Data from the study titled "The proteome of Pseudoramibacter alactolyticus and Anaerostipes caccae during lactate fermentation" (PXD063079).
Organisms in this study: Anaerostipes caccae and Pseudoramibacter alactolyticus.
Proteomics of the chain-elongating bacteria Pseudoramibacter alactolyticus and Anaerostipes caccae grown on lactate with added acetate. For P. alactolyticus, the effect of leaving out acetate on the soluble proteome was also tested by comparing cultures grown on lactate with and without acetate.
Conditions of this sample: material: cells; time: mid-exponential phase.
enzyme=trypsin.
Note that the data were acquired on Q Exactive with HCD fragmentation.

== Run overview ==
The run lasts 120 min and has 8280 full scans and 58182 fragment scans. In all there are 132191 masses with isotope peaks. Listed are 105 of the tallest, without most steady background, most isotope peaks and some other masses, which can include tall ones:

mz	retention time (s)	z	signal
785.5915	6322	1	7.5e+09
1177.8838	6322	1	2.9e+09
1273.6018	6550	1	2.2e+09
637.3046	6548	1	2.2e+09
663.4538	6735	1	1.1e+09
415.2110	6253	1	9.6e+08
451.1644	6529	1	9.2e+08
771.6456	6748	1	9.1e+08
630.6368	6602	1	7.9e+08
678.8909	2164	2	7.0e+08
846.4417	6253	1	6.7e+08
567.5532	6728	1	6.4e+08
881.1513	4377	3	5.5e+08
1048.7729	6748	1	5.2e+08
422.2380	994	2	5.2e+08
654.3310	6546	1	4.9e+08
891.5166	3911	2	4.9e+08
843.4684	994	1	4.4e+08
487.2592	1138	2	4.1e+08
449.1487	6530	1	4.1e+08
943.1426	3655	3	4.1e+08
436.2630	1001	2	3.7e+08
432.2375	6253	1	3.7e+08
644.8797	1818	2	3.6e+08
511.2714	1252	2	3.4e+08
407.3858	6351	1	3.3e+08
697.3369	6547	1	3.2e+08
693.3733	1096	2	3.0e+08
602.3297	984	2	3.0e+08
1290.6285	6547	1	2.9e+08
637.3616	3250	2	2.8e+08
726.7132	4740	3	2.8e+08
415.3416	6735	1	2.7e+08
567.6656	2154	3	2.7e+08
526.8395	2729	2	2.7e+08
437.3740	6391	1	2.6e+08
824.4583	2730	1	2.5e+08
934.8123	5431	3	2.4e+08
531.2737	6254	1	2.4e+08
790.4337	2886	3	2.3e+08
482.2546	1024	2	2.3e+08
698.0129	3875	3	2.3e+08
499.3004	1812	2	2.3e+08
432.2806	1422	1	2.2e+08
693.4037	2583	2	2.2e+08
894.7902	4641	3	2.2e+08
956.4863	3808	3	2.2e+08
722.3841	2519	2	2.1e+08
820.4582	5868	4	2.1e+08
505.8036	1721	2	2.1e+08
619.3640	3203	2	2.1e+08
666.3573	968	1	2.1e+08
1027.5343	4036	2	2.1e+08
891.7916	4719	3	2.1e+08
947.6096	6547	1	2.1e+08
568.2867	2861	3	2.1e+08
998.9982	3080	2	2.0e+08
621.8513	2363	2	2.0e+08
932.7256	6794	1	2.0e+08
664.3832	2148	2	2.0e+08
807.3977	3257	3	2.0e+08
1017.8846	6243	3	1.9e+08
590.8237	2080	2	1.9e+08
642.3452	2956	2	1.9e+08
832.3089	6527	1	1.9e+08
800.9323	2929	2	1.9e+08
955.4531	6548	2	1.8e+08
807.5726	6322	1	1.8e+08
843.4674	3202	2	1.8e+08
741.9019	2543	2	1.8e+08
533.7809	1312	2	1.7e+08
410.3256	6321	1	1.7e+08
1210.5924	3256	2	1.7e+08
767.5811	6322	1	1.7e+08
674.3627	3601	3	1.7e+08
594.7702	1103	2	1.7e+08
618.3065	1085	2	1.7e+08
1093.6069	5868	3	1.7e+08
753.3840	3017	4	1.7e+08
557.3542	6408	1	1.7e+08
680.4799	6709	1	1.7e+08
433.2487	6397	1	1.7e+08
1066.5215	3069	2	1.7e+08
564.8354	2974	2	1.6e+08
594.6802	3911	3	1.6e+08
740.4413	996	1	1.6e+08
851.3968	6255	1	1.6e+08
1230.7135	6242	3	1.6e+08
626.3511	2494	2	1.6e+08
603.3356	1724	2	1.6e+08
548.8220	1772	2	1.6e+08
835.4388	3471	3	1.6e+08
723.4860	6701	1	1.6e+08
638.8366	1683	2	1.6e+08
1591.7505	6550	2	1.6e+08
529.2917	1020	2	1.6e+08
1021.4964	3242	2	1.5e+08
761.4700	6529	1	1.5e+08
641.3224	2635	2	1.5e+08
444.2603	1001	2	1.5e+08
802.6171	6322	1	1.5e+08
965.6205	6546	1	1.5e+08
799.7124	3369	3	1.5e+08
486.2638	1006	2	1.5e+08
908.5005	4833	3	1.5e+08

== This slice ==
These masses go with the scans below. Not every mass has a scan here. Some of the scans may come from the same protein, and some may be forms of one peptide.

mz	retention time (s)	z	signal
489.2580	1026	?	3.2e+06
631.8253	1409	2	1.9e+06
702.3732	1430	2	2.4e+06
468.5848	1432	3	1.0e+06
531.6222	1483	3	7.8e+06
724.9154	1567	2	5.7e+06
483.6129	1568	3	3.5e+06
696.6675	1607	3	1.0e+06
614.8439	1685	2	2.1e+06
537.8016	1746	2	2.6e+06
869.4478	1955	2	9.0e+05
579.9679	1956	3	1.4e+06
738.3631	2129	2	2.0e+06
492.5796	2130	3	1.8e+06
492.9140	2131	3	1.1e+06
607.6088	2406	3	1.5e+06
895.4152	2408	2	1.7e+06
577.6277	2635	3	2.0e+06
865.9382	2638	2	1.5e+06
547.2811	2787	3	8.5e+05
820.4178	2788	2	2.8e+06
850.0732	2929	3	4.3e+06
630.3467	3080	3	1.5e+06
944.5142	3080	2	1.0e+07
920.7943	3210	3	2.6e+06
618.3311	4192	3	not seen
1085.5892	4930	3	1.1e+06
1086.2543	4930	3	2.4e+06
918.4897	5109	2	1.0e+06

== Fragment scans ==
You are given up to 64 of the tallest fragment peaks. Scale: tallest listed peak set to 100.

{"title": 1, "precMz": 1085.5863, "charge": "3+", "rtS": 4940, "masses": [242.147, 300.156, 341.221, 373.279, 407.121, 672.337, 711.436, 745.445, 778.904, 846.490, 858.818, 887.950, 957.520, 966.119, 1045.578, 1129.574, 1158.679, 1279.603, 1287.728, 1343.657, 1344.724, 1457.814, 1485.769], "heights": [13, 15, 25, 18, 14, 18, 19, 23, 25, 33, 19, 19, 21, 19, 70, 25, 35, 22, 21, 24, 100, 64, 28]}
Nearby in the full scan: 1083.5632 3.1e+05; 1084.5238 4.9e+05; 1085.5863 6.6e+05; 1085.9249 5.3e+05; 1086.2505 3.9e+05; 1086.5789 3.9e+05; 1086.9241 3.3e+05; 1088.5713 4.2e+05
Ranked matches: {"GAAPNHPAVAAATVDAAAQILGEIAQTGDTVLIK": 0.90}
Source protein: UDP-N-acetylmuramoyl-tripeptide--D-alanyl-D-alanine ligase (murF, E6MGD0)
Peak labels:
y(13)+	1344.72
y(10)+	1045.58
y(14)+	1457.81
y(11)+	1158.68
y(8)+	846.49
b(17)+	1485.77
b(13)+	1129.57
b(18)++	778.90
b(15)+	1343.66
y(7)+	745.45
y(12)+	1287.73
y(9)-NH3+	957.52
b(15)++	672.34
y(3)+	373.28
internal LGE	300.16
internal QI	242.15

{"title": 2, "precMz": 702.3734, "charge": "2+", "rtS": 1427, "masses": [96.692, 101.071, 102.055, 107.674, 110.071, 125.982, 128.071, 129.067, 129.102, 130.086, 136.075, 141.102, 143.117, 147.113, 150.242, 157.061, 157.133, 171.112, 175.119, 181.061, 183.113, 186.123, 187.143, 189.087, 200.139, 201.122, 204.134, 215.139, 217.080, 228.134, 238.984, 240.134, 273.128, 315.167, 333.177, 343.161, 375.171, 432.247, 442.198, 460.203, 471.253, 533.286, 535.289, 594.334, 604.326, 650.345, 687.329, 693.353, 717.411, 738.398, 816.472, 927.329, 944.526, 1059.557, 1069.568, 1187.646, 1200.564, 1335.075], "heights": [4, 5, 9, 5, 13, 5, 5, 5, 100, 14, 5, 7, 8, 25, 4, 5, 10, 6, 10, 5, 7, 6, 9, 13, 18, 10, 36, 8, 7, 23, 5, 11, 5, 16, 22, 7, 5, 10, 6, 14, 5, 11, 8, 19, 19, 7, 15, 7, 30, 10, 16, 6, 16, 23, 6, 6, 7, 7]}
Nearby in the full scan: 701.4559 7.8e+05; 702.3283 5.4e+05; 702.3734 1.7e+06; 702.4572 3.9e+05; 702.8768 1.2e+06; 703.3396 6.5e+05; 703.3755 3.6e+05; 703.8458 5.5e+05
Ranked matches: {"SEKDQVLATVEGK": 0.99}
Source protein: PPIC-type PPIASE domain protein (HMP0721_0640, E6MF57)
Peak labels:
y(1)-H2O+	129.10
y(2)+	204.13
y(7)+	717.41
y(1)+	147.11
y(10)+	1059.56
internal QV	228.13
y(3)+	333.18
y(11)++	594.33
y(6)+	604.33
internal QV-CO	200.14
y(8)+	816.47
y(9)+	944.53
y(3)-H2O+	315.17
b(6)+	687.33
b(4)+	460.20
y(1)-NH3+	130.09
a(2)+	189.09
y(5)+	533.29
y(4)+	432.25
internal TV	201.12
imm E	102.06
internal DQV	343.16
b(2)+	217.08
y(12)-NH3++	650.35
internal TV-H2O	183.11
b(4)-H2O+	442.20
y(11)+	1187.65
y(2)-H2O+	186.12
internal KDQV	471.25
imm Q	101.07

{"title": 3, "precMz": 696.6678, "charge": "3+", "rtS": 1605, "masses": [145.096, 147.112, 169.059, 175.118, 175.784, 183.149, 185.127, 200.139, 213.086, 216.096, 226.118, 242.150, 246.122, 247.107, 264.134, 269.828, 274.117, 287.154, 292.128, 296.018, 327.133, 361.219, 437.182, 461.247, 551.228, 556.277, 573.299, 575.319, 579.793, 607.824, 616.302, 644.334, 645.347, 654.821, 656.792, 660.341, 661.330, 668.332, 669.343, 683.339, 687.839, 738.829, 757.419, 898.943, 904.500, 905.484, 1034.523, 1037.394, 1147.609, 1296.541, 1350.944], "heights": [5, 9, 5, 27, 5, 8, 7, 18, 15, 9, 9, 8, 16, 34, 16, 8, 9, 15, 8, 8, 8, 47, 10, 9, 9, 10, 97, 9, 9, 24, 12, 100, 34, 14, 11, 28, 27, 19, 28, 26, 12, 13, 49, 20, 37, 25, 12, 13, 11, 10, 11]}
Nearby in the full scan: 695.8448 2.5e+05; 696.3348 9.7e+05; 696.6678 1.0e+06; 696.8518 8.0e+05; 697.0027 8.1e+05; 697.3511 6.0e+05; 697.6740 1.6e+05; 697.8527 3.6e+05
Ranked matches: {"QYYNENQDKFIAPDSVR at M+1": 0.98}
Source protein: PPIC-type PPIASE domain protein (HMP0721_0640, E6MF57)
Peak labels:
y(6)+	644.33
y(5)+	573.30
y(7)+	757.42
y(3)+	361.22
y(8)+	904.50
y(1)+	175.12
a(2)+	264.13
internal PD	213.09
y(5)++	287.15
b(8)-H2O+	1037.39
y(10)+	1147.61
b(10)-H2O++	656.79
b(3)-H2O+	437.18
y(5)-NH3+	556.28
b(4)-H2O+	551.23
b(2)-H2O+	274.12
b(2)+	292.13
internal YY	327.13
internal IA	185.13

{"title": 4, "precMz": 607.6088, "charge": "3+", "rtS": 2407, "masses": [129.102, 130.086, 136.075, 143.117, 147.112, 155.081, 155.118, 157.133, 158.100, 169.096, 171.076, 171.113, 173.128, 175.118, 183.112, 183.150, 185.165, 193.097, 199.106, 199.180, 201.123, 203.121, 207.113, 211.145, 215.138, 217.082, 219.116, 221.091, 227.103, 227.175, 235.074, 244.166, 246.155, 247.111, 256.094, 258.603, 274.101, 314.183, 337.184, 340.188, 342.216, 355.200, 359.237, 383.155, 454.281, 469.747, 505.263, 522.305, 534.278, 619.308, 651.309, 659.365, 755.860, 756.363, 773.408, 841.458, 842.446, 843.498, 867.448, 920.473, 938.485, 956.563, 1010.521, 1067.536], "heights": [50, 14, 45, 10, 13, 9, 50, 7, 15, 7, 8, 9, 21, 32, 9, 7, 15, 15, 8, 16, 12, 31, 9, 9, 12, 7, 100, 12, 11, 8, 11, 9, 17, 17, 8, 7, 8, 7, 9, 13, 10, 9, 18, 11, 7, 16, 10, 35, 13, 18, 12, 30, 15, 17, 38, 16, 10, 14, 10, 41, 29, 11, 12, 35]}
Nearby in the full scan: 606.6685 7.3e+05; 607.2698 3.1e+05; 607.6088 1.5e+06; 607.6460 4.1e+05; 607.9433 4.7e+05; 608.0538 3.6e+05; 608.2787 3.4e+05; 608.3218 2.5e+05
Ranked matches: {"M(+15.99)VSGESM(+15.99)FFNHYIAR": 0.99}
Source protein: TIGR00266 family protein (HMP0721_0208, E6MDX5)
Peak labels:
a(2)+	219.12
imm Y	136.08
y(7)+	920.47
y(6)+	773.41
y(4)+	522.31
y(8)+	1067.54
y(1)+	175.12
y(5)+	659.37
y(3)+	359.24
y(10)-CH4SO++	619.31
y(2)+	246.16
b(2)+	247.11
y(8)++	534.28
y(10)++	651.31
y(3)-NH3+	342.22
b(2)-CH4SO+	183.11
internal SGE-H2O	256.09
internal SGE	274.10

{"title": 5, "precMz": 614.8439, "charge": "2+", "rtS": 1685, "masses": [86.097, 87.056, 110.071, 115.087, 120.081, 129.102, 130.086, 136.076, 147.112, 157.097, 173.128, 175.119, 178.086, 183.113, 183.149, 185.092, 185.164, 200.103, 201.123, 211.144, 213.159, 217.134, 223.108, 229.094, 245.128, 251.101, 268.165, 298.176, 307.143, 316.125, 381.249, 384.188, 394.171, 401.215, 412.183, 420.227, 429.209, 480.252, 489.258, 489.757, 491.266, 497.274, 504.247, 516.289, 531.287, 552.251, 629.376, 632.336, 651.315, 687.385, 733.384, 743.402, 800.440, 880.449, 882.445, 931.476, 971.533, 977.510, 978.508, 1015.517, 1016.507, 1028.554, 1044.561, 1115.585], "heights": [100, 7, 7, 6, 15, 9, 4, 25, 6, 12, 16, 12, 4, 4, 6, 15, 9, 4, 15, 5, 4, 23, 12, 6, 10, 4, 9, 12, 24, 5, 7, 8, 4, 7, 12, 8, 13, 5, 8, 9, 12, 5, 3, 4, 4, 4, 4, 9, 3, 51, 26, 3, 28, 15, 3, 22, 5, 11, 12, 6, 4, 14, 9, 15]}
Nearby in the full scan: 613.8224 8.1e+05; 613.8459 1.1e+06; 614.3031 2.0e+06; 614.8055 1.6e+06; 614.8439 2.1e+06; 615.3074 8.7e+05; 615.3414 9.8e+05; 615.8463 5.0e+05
Ranked matches: {"ISGGNLPVAIC(+57.02)K": 0.90}
Source protein: TIGR00266 family protein (HMP0721_0208, E6MDX5)
Peak labels:
imm L/I	86.10
y(6)+	687.39
y(2)+	307.14
a(2)+	173.13
y(11)+	1115.59
b(2)+	201.12
y(10)+	1028.55
b(5)+	429.21
b(5)-NH3+	412.18
y(4)+	491.27
internal PVA	268.17
y(1)-H2O+	129.10
y(3)+	420.23
a(5)+	401.22
internal LPVA	381.25
imm N	87.06
y(1)+	147.11
internal GGN	229.09
internal SGGN	316.13
y(9)+	971.53
b(2)-H2O+	183.11
y(1)-NH3+	130.09

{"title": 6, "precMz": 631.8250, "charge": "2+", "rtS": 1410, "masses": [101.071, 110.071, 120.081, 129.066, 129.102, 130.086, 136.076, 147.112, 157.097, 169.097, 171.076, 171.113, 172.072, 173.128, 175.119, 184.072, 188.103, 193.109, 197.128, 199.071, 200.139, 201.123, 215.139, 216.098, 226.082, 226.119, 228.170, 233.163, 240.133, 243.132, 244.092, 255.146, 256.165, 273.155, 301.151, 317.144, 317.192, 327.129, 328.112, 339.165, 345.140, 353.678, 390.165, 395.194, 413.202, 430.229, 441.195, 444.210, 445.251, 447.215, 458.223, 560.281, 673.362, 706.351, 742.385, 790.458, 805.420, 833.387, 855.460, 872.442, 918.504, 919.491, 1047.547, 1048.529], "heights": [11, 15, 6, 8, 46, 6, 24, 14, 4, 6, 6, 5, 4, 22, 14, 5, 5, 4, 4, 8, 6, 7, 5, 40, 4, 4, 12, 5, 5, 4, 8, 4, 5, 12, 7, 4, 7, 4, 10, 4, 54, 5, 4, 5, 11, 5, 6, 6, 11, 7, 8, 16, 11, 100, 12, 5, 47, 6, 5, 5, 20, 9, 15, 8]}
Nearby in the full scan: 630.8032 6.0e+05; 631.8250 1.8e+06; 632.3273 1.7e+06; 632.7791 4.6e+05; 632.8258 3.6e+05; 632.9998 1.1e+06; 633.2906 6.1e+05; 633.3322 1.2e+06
Ranked matches: {"TNEIVPYEAAR": 0.99}
Source protein: PPIC-type PPIASE domain protein (HMP0721_0640, E6MF57)
Peak labels:
y(6)+	706.35
b(3)+	345.14
y(7)+	805.42
b(2)+	216.10
imm Y	136.08
y(8)+	918.50
y(9)+	1047.55
y(1)+	175.12
b(3)-NH3+	328.11
b(2)-NH3+	199.07
b(4)+	458.22
internal NE	244.09
y(3)+	317.19
b(4)-NH3+	441.20
a(4)+	430.23
a(2)+	188.10
internal EI-CO	215.14
y(6)++	353.68
a(3)+	317.14
internal EI	243.13
internal PYE	390.17
b(3)-H2O+	327.13
internal NE-H2O	226.08
internal VP	197.13

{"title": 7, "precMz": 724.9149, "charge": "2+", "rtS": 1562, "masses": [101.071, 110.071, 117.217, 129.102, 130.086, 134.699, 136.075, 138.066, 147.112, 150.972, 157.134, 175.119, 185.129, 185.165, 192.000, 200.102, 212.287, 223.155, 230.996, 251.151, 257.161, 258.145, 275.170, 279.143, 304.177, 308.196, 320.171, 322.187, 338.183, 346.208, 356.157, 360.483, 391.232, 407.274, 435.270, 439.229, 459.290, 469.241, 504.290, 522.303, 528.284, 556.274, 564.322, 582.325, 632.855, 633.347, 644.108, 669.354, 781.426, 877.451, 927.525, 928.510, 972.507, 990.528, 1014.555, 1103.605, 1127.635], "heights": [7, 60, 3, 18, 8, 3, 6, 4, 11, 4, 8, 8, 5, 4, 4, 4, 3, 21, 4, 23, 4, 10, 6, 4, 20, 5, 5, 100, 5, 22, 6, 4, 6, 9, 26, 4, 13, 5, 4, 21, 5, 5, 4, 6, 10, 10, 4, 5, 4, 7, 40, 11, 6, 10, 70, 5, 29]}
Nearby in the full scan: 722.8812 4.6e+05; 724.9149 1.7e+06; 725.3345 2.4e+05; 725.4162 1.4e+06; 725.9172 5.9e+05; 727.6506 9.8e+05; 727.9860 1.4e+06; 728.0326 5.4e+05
Ranked matches: {"AIHISPGNSLIAQK": 0.99}
Source protein: TIGR00266 family protein (HMP0721_0208, E6MDX5)
Peak labels:
b(3)+	322.19
y(10)+	1014.56
imm H	110.07
y(9)+	927.53
y(11)+	1127.64
b(4)+	435.27
internal IH	251.15
y(3)+	346.21
b(5)+	522.30
internal IH-CO	223.16
b(3)-H2O+	304.18
y(1)-H2O+	129.10
y(4)+	459.29
y(1)+	147.11
y(12)++	632.86
y(2)-NH3+	258.15
b(10)+	990.53
a(4)+	407.27
a(2)+	157.13
y(1)-NH3+	130.09
imm Q	101.07
b(9)+	877.45
y(2)+	275.17
internal SPGN	356.16
internal PGNSLI	582.33
b(2)+	185.13
internal HIS	338.18
internal HIS-H2O	320.17
internal PGNSL	469.24
b(9)++	439.23
b(5)-H2O+	504.29
internal AQ	200.10
y(2)-H2O+	257.16
y(11)++	564.32

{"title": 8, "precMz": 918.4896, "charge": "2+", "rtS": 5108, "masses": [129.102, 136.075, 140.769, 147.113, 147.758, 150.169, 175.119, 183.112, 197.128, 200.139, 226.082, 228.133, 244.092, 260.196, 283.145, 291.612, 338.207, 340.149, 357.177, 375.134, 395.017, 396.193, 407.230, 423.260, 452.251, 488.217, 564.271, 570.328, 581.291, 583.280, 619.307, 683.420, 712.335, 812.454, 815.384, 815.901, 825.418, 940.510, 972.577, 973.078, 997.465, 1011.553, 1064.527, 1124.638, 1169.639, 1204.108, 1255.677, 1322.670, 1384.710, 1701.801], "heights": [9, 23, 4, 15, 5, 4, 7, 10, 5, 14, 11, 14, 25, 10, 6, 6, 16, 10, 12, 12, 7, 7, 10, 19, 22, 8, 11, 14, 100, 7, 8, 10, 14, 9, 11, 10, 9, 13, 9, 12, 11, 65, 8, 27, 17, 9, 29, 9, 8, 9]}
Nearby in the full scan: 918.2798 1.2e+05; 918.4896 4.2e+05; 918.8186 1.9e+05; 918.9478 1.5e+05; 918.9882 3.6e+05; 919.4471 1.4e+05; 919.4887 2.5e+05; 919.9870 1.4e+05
Ranked matches: {"(-17.03)-QLLNEMIAQELFYLK": 0.99}
Source protein: PPIC-type PPIASE domain protein (HMP0721_0640, E6MF57)
Peak labels:
b(5)+	581.29
y(8)+	1011.55
y(10)+	1255.68
y(9)+	1124.64
internal NE	244.09
imm Y	136.08
b(4)+	452.25
y(3)+	423.26
b(3)+	338.21
y(1)+	147.11
b(6)+	712.34
y(4)+	570.33
internal LN-CO	200.14
internal LN	228.13
y(7)+	940.51
internal NEM	375.13
internal LNE	357.18
internal NE-H2O	226.08
b(5)-NH3+	564.27
y(2)+	260.20
y(5)+	683.42
y(6)+	812.45
y(1)-H2O+	129.10
b(7)+	825.42
y(11)+	1384.71
internal LNEM	488.22
a(2)+	197.13

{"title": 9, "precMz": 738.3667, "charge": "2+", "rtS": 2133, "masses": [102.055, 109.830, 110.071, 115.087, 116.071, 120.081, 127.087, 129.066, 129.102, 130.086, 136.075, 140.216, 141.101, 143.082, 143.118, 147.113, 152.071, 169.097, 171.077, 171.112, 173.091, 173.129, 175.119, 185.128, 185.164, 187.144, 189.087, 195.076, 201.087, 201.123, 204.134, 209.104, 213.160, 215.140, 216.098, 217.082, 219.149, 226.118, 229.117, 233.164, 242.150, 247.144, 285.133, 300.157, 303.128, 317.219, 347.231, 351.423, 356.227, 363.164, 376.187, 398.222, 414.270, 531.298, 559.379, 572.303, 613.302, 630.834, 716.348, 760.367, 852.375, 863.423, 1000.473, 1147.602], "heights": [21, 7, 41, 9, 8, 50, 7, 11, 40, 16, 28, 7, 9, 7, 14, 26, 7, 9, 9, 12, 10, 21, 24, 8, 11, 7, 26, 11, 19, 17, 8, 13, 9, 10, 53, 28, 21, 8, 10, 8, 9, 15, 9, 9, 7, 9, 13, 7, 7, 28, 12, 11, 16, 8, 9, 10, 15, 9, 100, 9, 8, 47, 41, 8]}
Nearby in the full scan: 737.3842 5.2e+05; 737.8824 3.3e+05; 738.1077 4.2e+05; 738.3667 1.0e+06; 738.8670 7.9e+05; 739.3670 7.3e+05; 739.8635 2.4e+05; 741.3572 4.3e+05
Ranked matches: {"TNFLHFPGGC(+57.02)GIR": 0.99}
Source protein: Biotin carboxylase (accC, E6MHW6)
Peak labels:
y(7)+	716.35
b(2)+	216.10
imm F	120.08
y(8)+	863.42
y(9)+	1000.47
imm H	110.07
b(3)+	363.16
y(1)+	175.12
b(5)+	613.30
b(6)+	760.37

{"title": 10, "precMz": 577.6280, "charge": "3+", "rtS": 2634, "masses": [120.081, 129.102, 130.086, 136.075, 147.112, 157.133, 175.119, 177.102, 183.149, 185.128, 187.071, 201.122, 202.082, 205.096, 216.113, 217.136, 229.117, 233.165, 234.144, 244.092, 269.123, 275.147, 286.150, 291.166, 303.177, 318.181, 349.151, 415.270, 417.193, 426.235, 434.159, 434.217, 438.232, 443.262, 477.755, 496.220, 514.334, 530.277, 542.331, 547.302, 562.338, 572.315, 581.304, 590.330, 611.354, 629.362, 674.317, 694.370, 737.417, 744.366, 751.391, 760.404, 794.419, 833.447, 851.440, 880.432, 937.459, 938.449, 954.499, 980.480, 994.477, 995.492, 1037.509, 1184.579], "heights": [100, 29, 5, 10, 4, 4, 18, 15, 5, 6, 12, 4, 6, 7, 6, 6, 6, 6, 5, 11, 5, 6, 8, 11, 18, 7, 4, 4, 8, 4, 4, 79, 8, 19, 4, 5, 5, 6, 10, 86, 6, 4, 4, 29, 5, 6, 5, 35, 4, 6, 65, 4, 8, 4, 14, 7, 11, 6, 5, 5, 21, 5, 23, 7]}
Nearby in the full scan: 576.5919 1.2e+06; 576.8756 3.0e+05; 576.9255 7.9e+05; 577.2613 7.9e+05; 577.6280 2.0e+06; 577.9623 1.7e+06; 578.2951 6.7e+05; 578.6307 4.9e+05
Ranked matches: {"KLGSGFFGGEGFIMQR": 0.99}
Source protein: TIGR00266 family protein (HMP0721_0208, E6MDX5)
Peak labels:
imm F	120.08
y(4)+	547.30
y(3)+	434.22
y(6)+	751.39
y(5)+	694.37
b(6)+	590.33
b(11)+	1037.51
y(9)+	994.48
b(5)+	443.26
y(1)+	175.12
y(2)+	303.18
internal GF-CO	177.10
b(9)+	851.44
internal GE	187.07
y(8)+	937.46
internal GGE	244.09
y(3)-NH3+	417.19
b(8)+	794.42
y(2)-NH3+	286.15
internal GF	205.10
b(12)+	1184.58
internal GFI	318.18
y(7)+	880.43
internal GSG	202.08
a(6)+	562.34
y(4)-NH3+	530.28
b(10)+	980.48
b(5)-NH3+	426.24
internal GSGF	349.15
b(6)-H2O+	572.32

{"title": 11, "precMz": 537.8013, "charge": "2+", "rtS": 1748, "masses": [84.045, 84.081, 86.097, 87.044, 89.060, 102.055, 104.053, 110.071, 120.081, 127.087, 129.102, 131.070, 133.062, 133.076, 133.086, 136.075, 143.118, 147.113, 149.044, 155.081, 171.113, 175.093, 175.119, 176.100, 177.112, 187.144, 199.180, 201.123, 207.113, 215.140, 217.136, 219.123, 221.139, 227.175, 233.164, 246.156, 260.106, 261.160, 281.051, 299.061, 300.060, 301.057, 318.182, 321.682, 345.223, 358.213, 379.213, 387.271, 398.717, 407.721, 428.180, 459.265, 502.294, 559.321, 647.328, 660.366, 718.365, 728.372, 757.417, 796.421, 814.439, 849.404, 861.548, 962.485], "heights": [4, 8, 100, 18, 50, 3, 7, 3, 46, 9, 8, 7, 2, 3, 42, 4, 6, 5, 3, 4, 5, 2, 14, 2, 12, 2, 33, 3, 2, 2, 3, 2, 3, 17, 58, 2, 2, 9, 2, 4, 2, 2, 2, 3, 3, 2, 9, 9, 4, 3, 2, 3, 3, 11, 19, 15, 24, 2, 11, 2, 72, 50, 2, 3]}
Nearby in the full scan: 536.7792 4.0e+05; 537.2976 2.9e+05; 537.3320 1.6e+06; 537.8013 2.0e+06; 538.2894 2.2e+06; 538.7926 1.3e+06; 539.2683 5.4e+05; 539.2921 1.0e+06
Ranked matches: {"FIGPTGDVIR": 0.99}
Source protein: Biotin carboxylase (accC, E6MHW6)
Peak labels:
imm L/I	86.10
y(8)+	814.44
a(2)+	233.16
imm F	120.08
y(6)+	660.37
y(1)+	175.12
y(7)+	757.42
y(5)+	559.32
y(7)++	379.21
internal GP-CO	127.09
y(3)+	387.27
b(2)+	261.16
internal IG-CO	143.12
internal IG	171.11
internal GP	155.08
y(8)-H2O++	398.72
y(4)+	502.29
y(6)-H2O++	321.68
y(8)++	407.72
b(3)+	318.18

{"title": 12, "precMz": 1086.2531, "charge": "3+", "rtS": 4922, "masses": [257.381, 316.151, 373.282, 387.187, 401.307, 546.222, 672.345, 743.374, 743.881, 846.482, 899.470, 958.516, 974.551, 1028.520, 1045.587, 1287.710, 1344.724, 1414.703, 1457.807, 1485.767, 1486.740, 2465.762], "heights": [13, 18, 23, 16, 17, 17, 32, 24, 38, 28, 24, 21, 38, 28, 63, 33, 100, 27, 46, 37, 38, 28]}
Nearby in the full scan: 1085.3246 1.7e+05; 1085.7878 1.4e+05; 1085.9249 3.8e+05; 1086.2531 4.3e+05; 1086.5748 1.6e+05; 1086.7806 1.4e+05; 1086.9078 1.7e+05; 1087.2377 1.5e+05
Ranked matches: {"GAAPNHPAVAAATVDAAAQILGEIAQTGDTVLIK at M+2": 0.90}
Source protein: UDP-N-acetylmuramoyl-tripeptide--D-alanyl-D-alanine ligase (murF, E6MGD0)
Peak labels:
y(13)+	1344.72
y(10)+	1045.59
y(14)+	1457.81
y(9)+	974.55
b(17)++ isotope	743.88
b(17)+	1485.77
y(12)+	1287.71
b(15)++	672.35
b(12)+	1028.52
y(8)+	846.48
b(16)+	1414.70
b(17)++	743.37
b(20)++	899.47
y(3)+	373.28
internal TVD	316.15
internal ATVD	387.19

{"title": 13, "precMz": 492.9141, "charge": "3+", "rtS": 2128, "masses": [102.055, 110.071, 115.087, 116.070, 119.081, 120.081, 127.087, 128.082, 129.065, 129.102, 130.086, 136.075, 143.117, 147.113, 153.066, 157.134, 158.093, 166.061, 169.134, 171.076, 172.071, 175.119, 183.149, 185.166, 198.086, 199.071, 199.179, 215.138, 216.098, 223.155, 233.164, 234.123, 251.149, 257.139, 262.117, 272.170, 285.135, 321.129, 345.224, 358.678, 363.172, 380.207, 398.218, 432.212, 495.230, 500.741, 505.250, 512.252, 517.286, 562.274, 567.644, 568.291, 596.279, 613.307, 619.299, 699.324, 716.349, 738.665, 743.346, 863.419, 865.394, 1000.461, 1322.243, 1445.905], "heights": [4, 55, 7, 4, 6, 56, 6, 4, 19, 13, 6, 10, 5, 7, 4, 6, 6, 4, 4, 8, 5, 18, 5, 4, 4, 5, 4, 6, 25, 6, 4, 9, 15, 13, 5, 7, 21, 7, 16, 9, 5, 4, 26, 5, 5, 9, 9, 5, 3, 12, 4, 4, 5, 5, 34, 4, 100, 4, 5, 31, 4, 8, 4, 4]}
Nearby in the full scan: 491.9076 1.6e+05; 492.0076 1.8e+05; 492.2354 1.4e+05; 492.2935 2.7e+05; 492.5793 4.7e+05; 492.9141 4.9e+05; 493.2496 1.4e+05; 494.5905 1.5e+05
Ranked matches: {"TNFLHFPGGC(+57.02)GIR at M+1": 0.99}
Source protein: Biotin carboxylase (accC, E6MHW6)
Peak labels:
y(7)+	716.35
imm F	120.08
imm H	110.07
y(6)+	619.30
y(8)+	863.42
internal FLH	398.22
b(2)+	216.10
internal HF	285.14
y(1)+	175.12
y(3)+	345.22
internal LH	251.15
internal HF-CO	257.14
y(5)+	562.27
internal NF-CO	234.12
y(4)+	505.25
y(9)++	500.74
y(7)++	358.68
internal LH-CO	223.16
y(1)-NH3+	158.09
b(2)-NH3+	199.07
b(6)-NH3+	743.35
b(5)+	613.31
internal NF	262.12
y(8)++	432.21
b(5)-NH3+	596.28
b(2)-H2O+	198.09
y(7)-NH3+	699.32

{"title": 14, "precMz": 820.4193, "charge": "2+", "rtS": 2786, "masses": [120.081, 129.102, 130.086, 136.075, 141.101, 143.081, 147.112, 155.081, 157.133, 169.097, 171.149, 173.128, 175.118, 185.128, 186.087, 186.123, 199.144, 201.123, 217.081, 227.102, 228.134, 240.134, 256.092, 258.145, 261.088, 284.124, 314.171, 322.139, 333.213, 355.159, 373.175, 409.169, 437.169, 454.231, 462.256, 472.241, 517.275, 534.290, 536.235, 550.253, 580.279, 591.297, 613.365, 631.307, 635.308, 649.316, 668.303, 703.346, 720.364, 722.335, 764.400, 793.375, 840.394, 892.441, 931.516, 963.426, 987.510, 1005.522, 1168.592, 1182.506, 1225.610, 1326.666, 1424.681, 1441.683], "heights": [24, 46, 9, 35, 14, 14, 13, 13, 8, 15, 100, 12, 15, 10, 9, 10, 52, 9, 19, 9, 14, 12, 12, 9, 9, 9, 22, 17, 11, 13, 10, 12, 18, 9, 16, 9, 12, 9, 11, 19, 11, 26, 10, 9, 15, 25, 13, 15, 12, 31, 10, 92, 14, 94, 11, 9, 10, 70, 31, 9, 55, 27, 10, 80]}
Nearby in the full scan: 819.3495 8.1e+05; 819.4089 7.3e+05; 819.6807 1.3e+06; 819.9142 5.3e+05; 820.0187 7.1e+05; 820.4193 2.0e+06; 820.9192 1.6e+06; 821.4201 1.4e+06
Ranked matches: {"VVDTGYLVAMEESVK": 0.99}
Source protein: TIGR00266 family protein (HMP0721_0208, E6MDX5)
Peak labels:
a(2)+	171.15
y(8)+	892.44
y(7)+	793.38
y(13)+	1441.68
y(9)+	1005.52
y(11)+	1225.61
b(2)+	199.14
y(1)-H2O+	129.10
imm Y	136.08
y(6)+	722.34
y(10)+	1168.59
y(12)+	1326.67
y(5)+	591.30
b(3)+	314.17
internal DT	217.08
internal DTGY	437.17
internal TGY	322.14
y(4)+	462.26
b(6)+	635.31
y(1)+	147.11
y(3)+	333.21
y(9)-H2O+	987.51
b(5)-H2O+	454.23
b(5)+	472.24
internal ME	261.09
y(1)-NH3+	130.09

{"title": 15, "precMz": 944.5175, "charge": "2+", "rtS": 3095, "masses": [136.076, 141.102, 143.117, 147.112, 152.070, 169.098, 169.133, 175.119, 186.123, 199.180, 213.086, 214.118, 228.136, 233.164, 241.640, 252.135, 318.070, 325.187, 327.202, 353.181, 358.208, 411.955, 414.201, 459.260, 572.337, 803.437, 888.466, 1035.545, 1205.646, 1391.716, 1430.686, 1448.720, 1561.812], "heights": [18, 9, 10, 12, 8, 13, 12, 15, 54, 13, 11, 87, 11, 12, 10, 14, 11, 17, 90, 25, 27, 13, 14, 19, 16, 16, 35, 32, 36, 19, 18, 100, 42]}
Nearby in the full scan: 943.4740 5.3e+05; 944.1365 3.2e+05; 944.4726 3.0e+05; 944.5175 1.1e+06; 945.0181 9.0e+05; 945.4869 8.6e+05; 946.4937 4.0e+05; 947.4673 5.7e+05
Ranked matches: {"NVLLGGEGLFNTTLTGPGK": 0.99}
Source protein: TIGR00266 family protein (HMP0721_0208, E6MDX5)
Peak labels:
y(15)+	1448.72
b(3)+	327.20
b(2)+	214.12
a(2)+	186.12
y(16)+	1561.81
y(12)+	1205.65
y(9)+	888.47
y(10)+	1035.55
y(4)+	358.21
y(14)+	1391.72
y(5)+	459.26
y(6)+	572.34
y(1)+	147.11
internal LGG	228.14

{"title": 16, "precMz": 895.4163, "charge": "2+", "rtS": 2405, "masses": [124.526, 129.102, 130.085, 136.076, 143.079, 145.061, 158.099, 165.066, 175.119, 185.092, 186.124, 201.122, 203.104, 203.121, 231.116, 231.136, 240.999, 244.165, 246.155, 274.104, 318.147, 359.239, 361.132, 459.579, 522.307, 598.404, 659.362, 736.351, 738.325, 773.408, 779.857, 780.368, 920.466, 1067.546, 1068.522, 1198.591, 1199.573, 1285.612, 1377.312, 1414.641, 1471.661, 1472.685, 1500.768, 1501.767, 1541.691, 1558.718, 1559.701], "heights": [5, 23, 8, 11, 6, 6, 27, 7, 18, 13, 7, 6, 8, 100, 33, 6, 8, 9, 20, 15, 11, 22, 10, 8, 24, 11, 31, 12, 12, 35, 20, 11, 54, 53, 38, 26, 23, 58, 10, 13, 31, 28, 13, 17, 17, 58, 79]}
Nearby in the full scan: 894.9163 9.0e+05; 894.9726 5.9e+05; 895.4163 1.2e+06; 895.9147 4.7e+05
Ranked matches: {"MVSGESMFFNHYIAR at M+1": 0.99}
Source protein: TIGR00266 family protein (HMP0721_0208, E6MDX5)
Peak labels:
a(2)+	203.12
y(10)+	1285.61
y(13)+	1558.72
y(7)+	920.47
y(8)+	1067.55
y(6)+	773.41
b(2)+	231.12
y(5)+	659.36
y(12)+	1471.66
y(9)+	1198.59
y(4)+	522.31
y(3)+	359.24
y(2)+	246.16
y(13)++	779.86
y(1)+	175.12
y(13)-NH3+	1541.69
internal SGE	274.10
y(11)+	1414.64
y(12)++	736.35
b(3)+	318.15
imm Y	136.08
internal SGES	361.13
internal SG	145.06

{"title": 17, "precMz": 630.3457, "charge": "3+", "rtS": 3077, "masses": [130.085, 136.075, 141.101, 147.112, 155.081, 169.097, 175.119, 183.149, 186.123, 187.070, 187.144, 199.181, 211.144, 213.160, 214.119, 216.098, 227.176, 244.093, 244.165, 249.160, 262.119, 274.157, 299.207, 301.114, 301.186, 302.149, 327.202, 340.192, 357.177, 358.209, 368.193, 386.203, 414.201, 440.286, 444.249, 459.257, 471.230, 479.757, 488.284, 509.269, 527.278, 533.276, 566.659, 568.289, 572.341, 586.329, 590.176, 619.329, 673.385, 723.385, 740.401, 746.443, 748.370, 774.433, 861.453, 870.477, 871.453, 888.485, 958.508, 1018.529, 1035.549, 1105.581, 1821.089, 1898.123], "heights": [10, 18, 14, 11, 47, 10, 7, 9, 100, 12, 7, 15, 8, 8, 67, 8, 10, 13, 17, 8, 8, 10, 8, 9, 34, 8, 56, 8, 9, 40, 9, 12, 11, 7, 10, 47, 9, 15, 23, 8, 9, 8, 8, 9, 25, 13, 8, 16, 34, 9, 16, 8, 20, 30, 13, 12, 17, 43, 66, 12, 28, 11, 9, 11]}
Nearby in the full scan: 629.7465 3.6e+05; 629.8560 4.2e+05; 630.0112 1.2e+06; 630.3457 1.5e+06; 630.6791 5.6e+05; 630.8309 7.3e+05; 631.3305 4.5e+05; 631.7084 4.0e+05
Ranked matches: {"NVLLGGEGLFNTTLTGPGK at M+1": 0.99}
Source protein: TIGR00266 family protein (HMP0721_0208, E6MDX5)
Peak labels:
a(2)+	186.12
b(2)+	214.12
b(3)+	327.20
y(5)+	459.26
internal GP	155.08
y(9)+	888.49
y(4)+	358.21
y(7)+	673.39
y(3)+	301.19
y(8)+	774.43
y(10)+	1035.55
y(6)+	572.34
y(9)-NH3+	871.45
b(8)+	740.40
internal LL-CO	199.18
internal GGE	244.09
y(9)-H2O+	870.48
y(10)-NH3+	1018.53
internal GE	187.07
y(1)+	147.11
internal LL	227.18
y(1)-NH3+	130.09
internal LGGE	357.18
internal GGEG	301.11
y(10)-H2O++	509.27
internal NT	216.10
a(3)+	299.21
internal VL	213.16
internal FN	262.12
b(4)+	440.29

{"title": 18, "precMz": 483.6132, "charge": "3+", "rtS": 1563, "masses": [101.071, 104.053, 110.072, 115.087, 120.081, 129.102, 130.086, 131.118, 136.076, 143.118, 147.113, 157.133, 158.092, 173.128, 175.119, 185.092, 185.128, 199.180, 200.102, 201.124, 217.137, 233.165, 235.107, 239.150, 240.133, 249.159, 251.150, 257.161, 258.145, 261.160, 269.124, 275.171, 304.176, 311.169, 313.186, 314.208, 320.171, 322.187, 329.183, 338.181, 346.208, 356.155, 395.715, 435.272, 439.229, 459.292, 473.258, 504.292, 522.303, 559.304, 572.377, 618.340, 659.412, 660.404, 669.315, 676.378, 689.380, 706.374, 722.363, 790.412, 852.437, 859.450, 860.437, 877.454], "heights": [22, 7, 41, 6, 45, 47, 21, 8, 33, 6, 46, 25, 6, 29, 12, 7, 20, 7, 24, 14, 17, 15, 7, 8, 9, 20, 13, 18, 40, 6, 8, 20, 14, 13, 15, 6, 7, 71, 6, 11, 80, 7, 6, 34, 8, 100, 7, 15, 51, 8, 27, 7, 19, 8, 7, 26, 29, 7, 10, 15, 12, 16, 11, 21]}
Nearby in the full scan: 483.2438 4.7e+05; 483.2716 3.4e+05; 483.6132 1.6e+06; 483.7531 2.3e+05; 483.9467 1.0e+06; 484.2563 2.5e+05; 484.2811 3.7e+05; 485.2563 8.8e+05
Same neutral mass as scan 7, at another charge and at about the same time. The peaks in common include scan 7's b(4)+, b(5)+, b(9)+, b(9)++, y(1)+, y(2)+, y(3)+ and y(4)+.
Ranked matches: {"AIHISPGNSLIAQK": 0.99}
Source protein: TIGR00266 family protein (HMP0721_0208, E6MDX5)
Peak labels:
y(4)+	459.29
y(3)+	346.21
b(3)+	322.19
b(5)+	522.30
y(1)-H2O+	129.10
y(1)+	147.11
imm H	110.07
y(2)-NH3+	258.15
b(4)+	435.27
internal IS-CO	173.13
y(5)+	572.38
b(7)+	676.38
a(2)+	157.13
internal AQ	200.10
imm Q	101.07
b(9)+	877.45
y(1)-NH3+	130.09
y(2)+	275.17
b(2)+	185.13
y(6)+	659.41
y(2)-H2O+	257.16
b(9)-H2O+	859.45
b(5)-H2O+	504.29
internal IAQ	313.19
internal IS	201.12
b(3)-H2O+	304.18
internal IH	251.15
internal HIS	338.18
internal PGN	269.12
b(9)++	439.23
internal SP	185.09
internal SPGN	356.16
internal HIS-H2O	320.17
internal SLI	314.21
y(3)-NH3+	329.18
b(8)++	395.72

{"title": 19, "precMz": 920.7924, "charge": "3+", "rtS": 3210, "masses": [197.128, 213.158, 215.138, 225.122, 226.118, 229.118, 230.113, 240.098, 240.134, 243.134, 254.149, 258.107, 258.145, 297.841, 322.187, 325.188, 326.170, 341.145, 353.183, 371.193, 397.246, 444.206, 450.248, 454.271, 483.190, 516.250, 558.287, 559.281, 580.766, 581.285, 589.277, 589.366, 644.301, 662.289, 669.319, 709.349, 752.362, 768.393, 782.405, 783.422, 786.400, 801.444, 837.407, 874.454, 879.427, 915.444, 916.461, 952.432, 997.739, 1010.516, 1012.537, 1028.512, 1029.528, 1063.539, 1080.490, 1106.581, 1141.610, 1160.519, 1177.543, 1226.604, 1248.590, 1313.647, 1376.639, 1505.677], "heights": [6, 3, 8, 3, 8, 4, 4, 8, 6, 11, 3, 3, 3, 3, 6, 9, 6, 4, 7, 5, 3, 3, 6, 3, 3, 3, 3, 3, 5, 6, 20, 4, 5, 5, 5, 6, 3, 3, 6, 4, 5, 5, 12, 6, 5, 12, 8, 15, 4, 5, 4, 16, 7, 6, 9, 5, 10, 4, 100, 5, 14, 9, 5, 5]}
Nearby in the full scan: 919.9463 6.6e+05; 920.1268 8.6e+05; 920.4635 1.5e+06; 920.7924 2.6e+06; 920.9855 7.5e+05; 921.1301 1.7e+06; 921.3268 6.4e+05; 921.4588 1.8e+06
Ranked matches: {"EITQSQLDLLIEQAPQDQQMQFR at M+1": 0.98}
Source protein: PPIC-type PPIASE domain protein (HMP0721_0640, E6MF57)
Peak labels:
y(9)+	1177.54
y(9)++	589.28
b(9)+	1028.51
y(7)+	952.43
y(10)+	1248.59
y(6)+	837.41
b(8)+	915.44
b(2)+	243.13
b(10)+	1141.61
y(8)+	1080.49
internal PQ	226.12
a(2)+	215.14
internal EQ-H2O	240.10
internal IEQ-H2O	353.18
b(3)-H2O+	326.17
y(2)+	322.19
y(3)+	450.25
b(7)-H2O+	782.41
y(4)+	581.29
y(5)+	709.35
y(12)+	1505.68
b(6)-H2O+	669.32
internal IEQ	371.19
y(9)-NH3++	580.77
b(9)-H2O+	1010.52
y(11)+	1376.64
internal PQD	341.15
internal TQ	230.11
y(9)-NH3+	1160.52
internal LD	229.12
b(5)+	559.28
internal EQ	258.11
b(2)-H2O+	225.12

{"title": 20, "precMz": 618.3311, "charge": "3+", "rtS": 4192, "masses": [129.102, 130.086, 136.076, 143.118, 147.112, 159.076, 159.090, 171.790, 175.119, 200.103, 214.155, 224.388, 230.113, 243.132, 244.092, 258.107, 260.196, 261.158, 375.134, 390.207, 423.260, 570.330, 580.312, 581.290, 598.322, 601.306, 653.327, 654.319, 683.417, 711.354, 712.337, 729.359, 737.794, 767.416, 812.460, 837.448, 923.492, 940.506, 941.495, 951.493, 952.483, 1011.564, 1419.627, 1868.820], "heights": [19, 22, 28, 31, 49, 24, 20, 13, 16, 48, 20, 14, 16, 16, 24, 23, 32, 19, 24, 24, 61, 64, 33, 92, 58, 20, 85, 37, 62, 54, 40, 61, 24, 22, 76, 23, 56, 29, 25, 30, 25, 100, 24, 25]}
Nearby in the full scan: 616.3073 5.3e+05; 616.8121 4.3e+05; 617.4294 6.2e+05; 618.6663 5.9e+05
Compared with scan 8, the neutral mass is about 17.01 Da heavier. The peaks in common include that scan's y(1)+, y(2)+, y(3)+, y(4)+, y(5)+, y(6)+, y(7)+ and y(8)+. Moved by the same mass: scan 8's b(6)+ to 729.36.
Ranked matches: {"QLLNEMIAQELFYLK": 0.90}
Source protein: PPIC-type PPIASE domain protein (HMP0721_0640, E6MF57)
Peak labels:
y(8)+	1011.56
b(5)-NH3+	581.29
y(6)+	812.46
y(4)+	570.33
y(5)+	683.42
b(6)+	729.36
y(3)+	423.26
b(5)+	598.32
y(7)-NH3+	923.49
b(6)-H2O+	711.35
y(1)+	147.11
internal AQ	200.10
b(6)-NH3+	712.34
b(5)-H2O+	580.31
y(2)+	260.20
y(7)+	940.51
imm Y	136.08
internal NE	244.09
internal NEM	375.13
internal QE	258.11
y(1)-NH3+	130.09
a(2)+	214.16
y(1)-H2O+	129.10
internal LF	261.16
internal EL	243.13
internal QE-CO	230.11

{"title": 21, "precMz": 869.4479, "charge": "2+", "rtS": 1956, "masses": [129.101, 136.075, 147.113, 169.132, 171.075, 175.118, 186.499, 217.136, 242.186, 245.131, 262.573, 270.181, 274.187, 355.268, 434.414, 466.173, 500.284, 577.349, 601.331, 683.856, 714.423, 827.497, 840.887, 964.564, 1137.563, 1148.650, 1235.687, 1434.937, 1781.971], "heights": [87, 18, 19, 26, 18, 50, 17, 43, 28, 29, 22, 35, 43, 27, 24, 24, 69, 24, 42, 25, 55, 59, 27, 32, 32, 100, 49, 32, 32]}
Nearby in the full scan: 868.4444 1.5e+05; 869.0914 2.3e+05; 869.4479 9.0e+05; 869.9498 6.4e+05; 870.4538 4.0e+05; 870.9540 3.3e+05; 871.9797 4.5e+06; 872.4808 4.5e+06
Ranked matches: {"LMEESPSHLLTPEVR": 0.99}
Source protein: Biotin carboxylase (accC, E6MHW6)
Peak labels:
y(10)+	1148.65
y(4)+	500.28
y(7)+	827.50
y(6)+	714.42
y(1)+	175.12
y(11)+	1235.69
a(2)+	217.14
y(2)+	274.19
y(5)+	601.33
y(8)+	964.56
b(10)+	1137.56
b(2)+	245.13

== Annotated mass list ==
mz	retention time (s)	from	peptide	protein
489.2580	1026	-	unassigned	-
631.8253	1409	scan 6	TNEIVPYEAAR	PPIC-type PPIASE domain protein (E6MF57)
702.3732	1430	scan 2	SEKDQVLATVEGK	PPIC-type PPIASE domain protein (E6MF57)
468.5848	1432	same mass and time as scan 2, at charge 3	SEKDQVLATVEGK	PPIC-type PPIASE domain protein (E6MF57)
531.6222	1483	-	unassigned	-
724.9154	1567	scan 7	AIHISPGNSLIAQK	TIGR00266 family protein (E6MDX5)
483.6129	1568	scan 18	AIHISPGNSLIAQK	TIGR00266 family protein (E6MDX5)
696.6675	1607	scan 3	QYYNENQDKFIAPDSVR at M+1	PPIC-type PPIASE domain protein (E6MF57)
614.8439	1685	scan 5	ISGGNLPVAIC(+57.02)K	TIGR00266 family protein (E6MDX5)
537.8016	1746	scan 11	FIGPTGDVIR	accC
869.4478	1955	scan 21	LMEESPSHLLTPEVR	accC
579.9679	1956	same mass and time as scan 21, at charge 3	LMEESPSHLLTPEVR	accC
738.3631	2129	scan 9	TNFLHFPGGC(+57.02)GIR	accC
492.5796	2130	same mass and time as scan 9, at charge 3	TNFLHFPGGC(+57.02)GIR	accC
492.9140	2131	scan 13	TNFLHFPGGC(+57.02)GIR at M+1	accC
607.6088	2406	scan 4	M(+15.99)VSGESM(+15.99)FFNHYIAR	TIGR00266 family protein (E6MDX5)
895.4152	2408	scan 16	MVSGESMFFNHYIAR at M+1	TIGR00266 family protein (E6MDX5)
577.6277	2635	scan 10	KLGSGFFGGEGFIMQR	TIGR00266 family protein (E6MDX5)
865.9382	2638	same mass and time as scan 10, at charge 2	KLGSGFFGGEGFIMQR	TIGR00266 family protein (E6MDX5)
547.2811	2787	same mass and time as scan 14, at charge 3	VVDTGYLVAMEESVK	TIGR00266 family protein (E6MDX5)
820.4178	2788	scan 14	VVDTGYLVAMEESVK	TIGR00266 family protein (E6MDX5)
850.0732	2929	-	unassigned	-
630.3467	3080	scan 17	NVLLGGEGLFNTTLTGPGK at M+1	TIGR00266 family protein (E6MDX5)
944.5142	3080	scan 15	NVLLGGEGLFNTTLTGPGK	TIGR00266 family protein (E6MDX5)
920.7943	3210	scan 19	EITQSQLDLLIEQAPQDQQMQFR at M+1	PPIC-type PPIASE domain protein (E6MF57)
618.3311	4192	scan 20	QLLNEMIAQELFYLK	PPIC-type PPIASE domain protein (E6MF57)
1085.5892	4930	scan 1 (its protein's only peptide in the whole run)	GAAPNHPAVAAATVDAAAQILGEIAQTGDTVLIK	murF (rests on one peptide)
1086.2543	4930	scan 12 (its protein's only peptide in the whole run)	GAAPNHPAVAAATVDAAAQILGEIAQTGDTVLIK at M+2	murF (rests on one peptide)
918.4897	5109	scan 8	(-17.03)-QLLNEMIAQELFYLK	PPIC-type PPIASE domain protein (E6MF57)

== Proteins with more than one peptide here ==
- Scans 2, 3, 6, 8, 19 and 20: 5 peptides of PPIC-type PPIASE domain protein (HMP0721_0640, E6MF57). These scans cover residues 13-48, 55-69, 114-130 and 221-231 of its 266 residues.
- Scans 4, 5, 7, 10, 14, 15, 16, 17 and 18: 6 peptides of TIGR00266 family protein (HMP0721_0208, E6MDX5). These scans cover residues 5-16, 53-67, 84-97, 116-131, 158-172 and 183-201 of its 224 residues.
- Scans 9, 11, 13 and 21: 3 peptides of Biotin carboxylase (accC, E6MHW6). These scans cover residues 102-111, 237-251 and 354-366 of its 464 residues.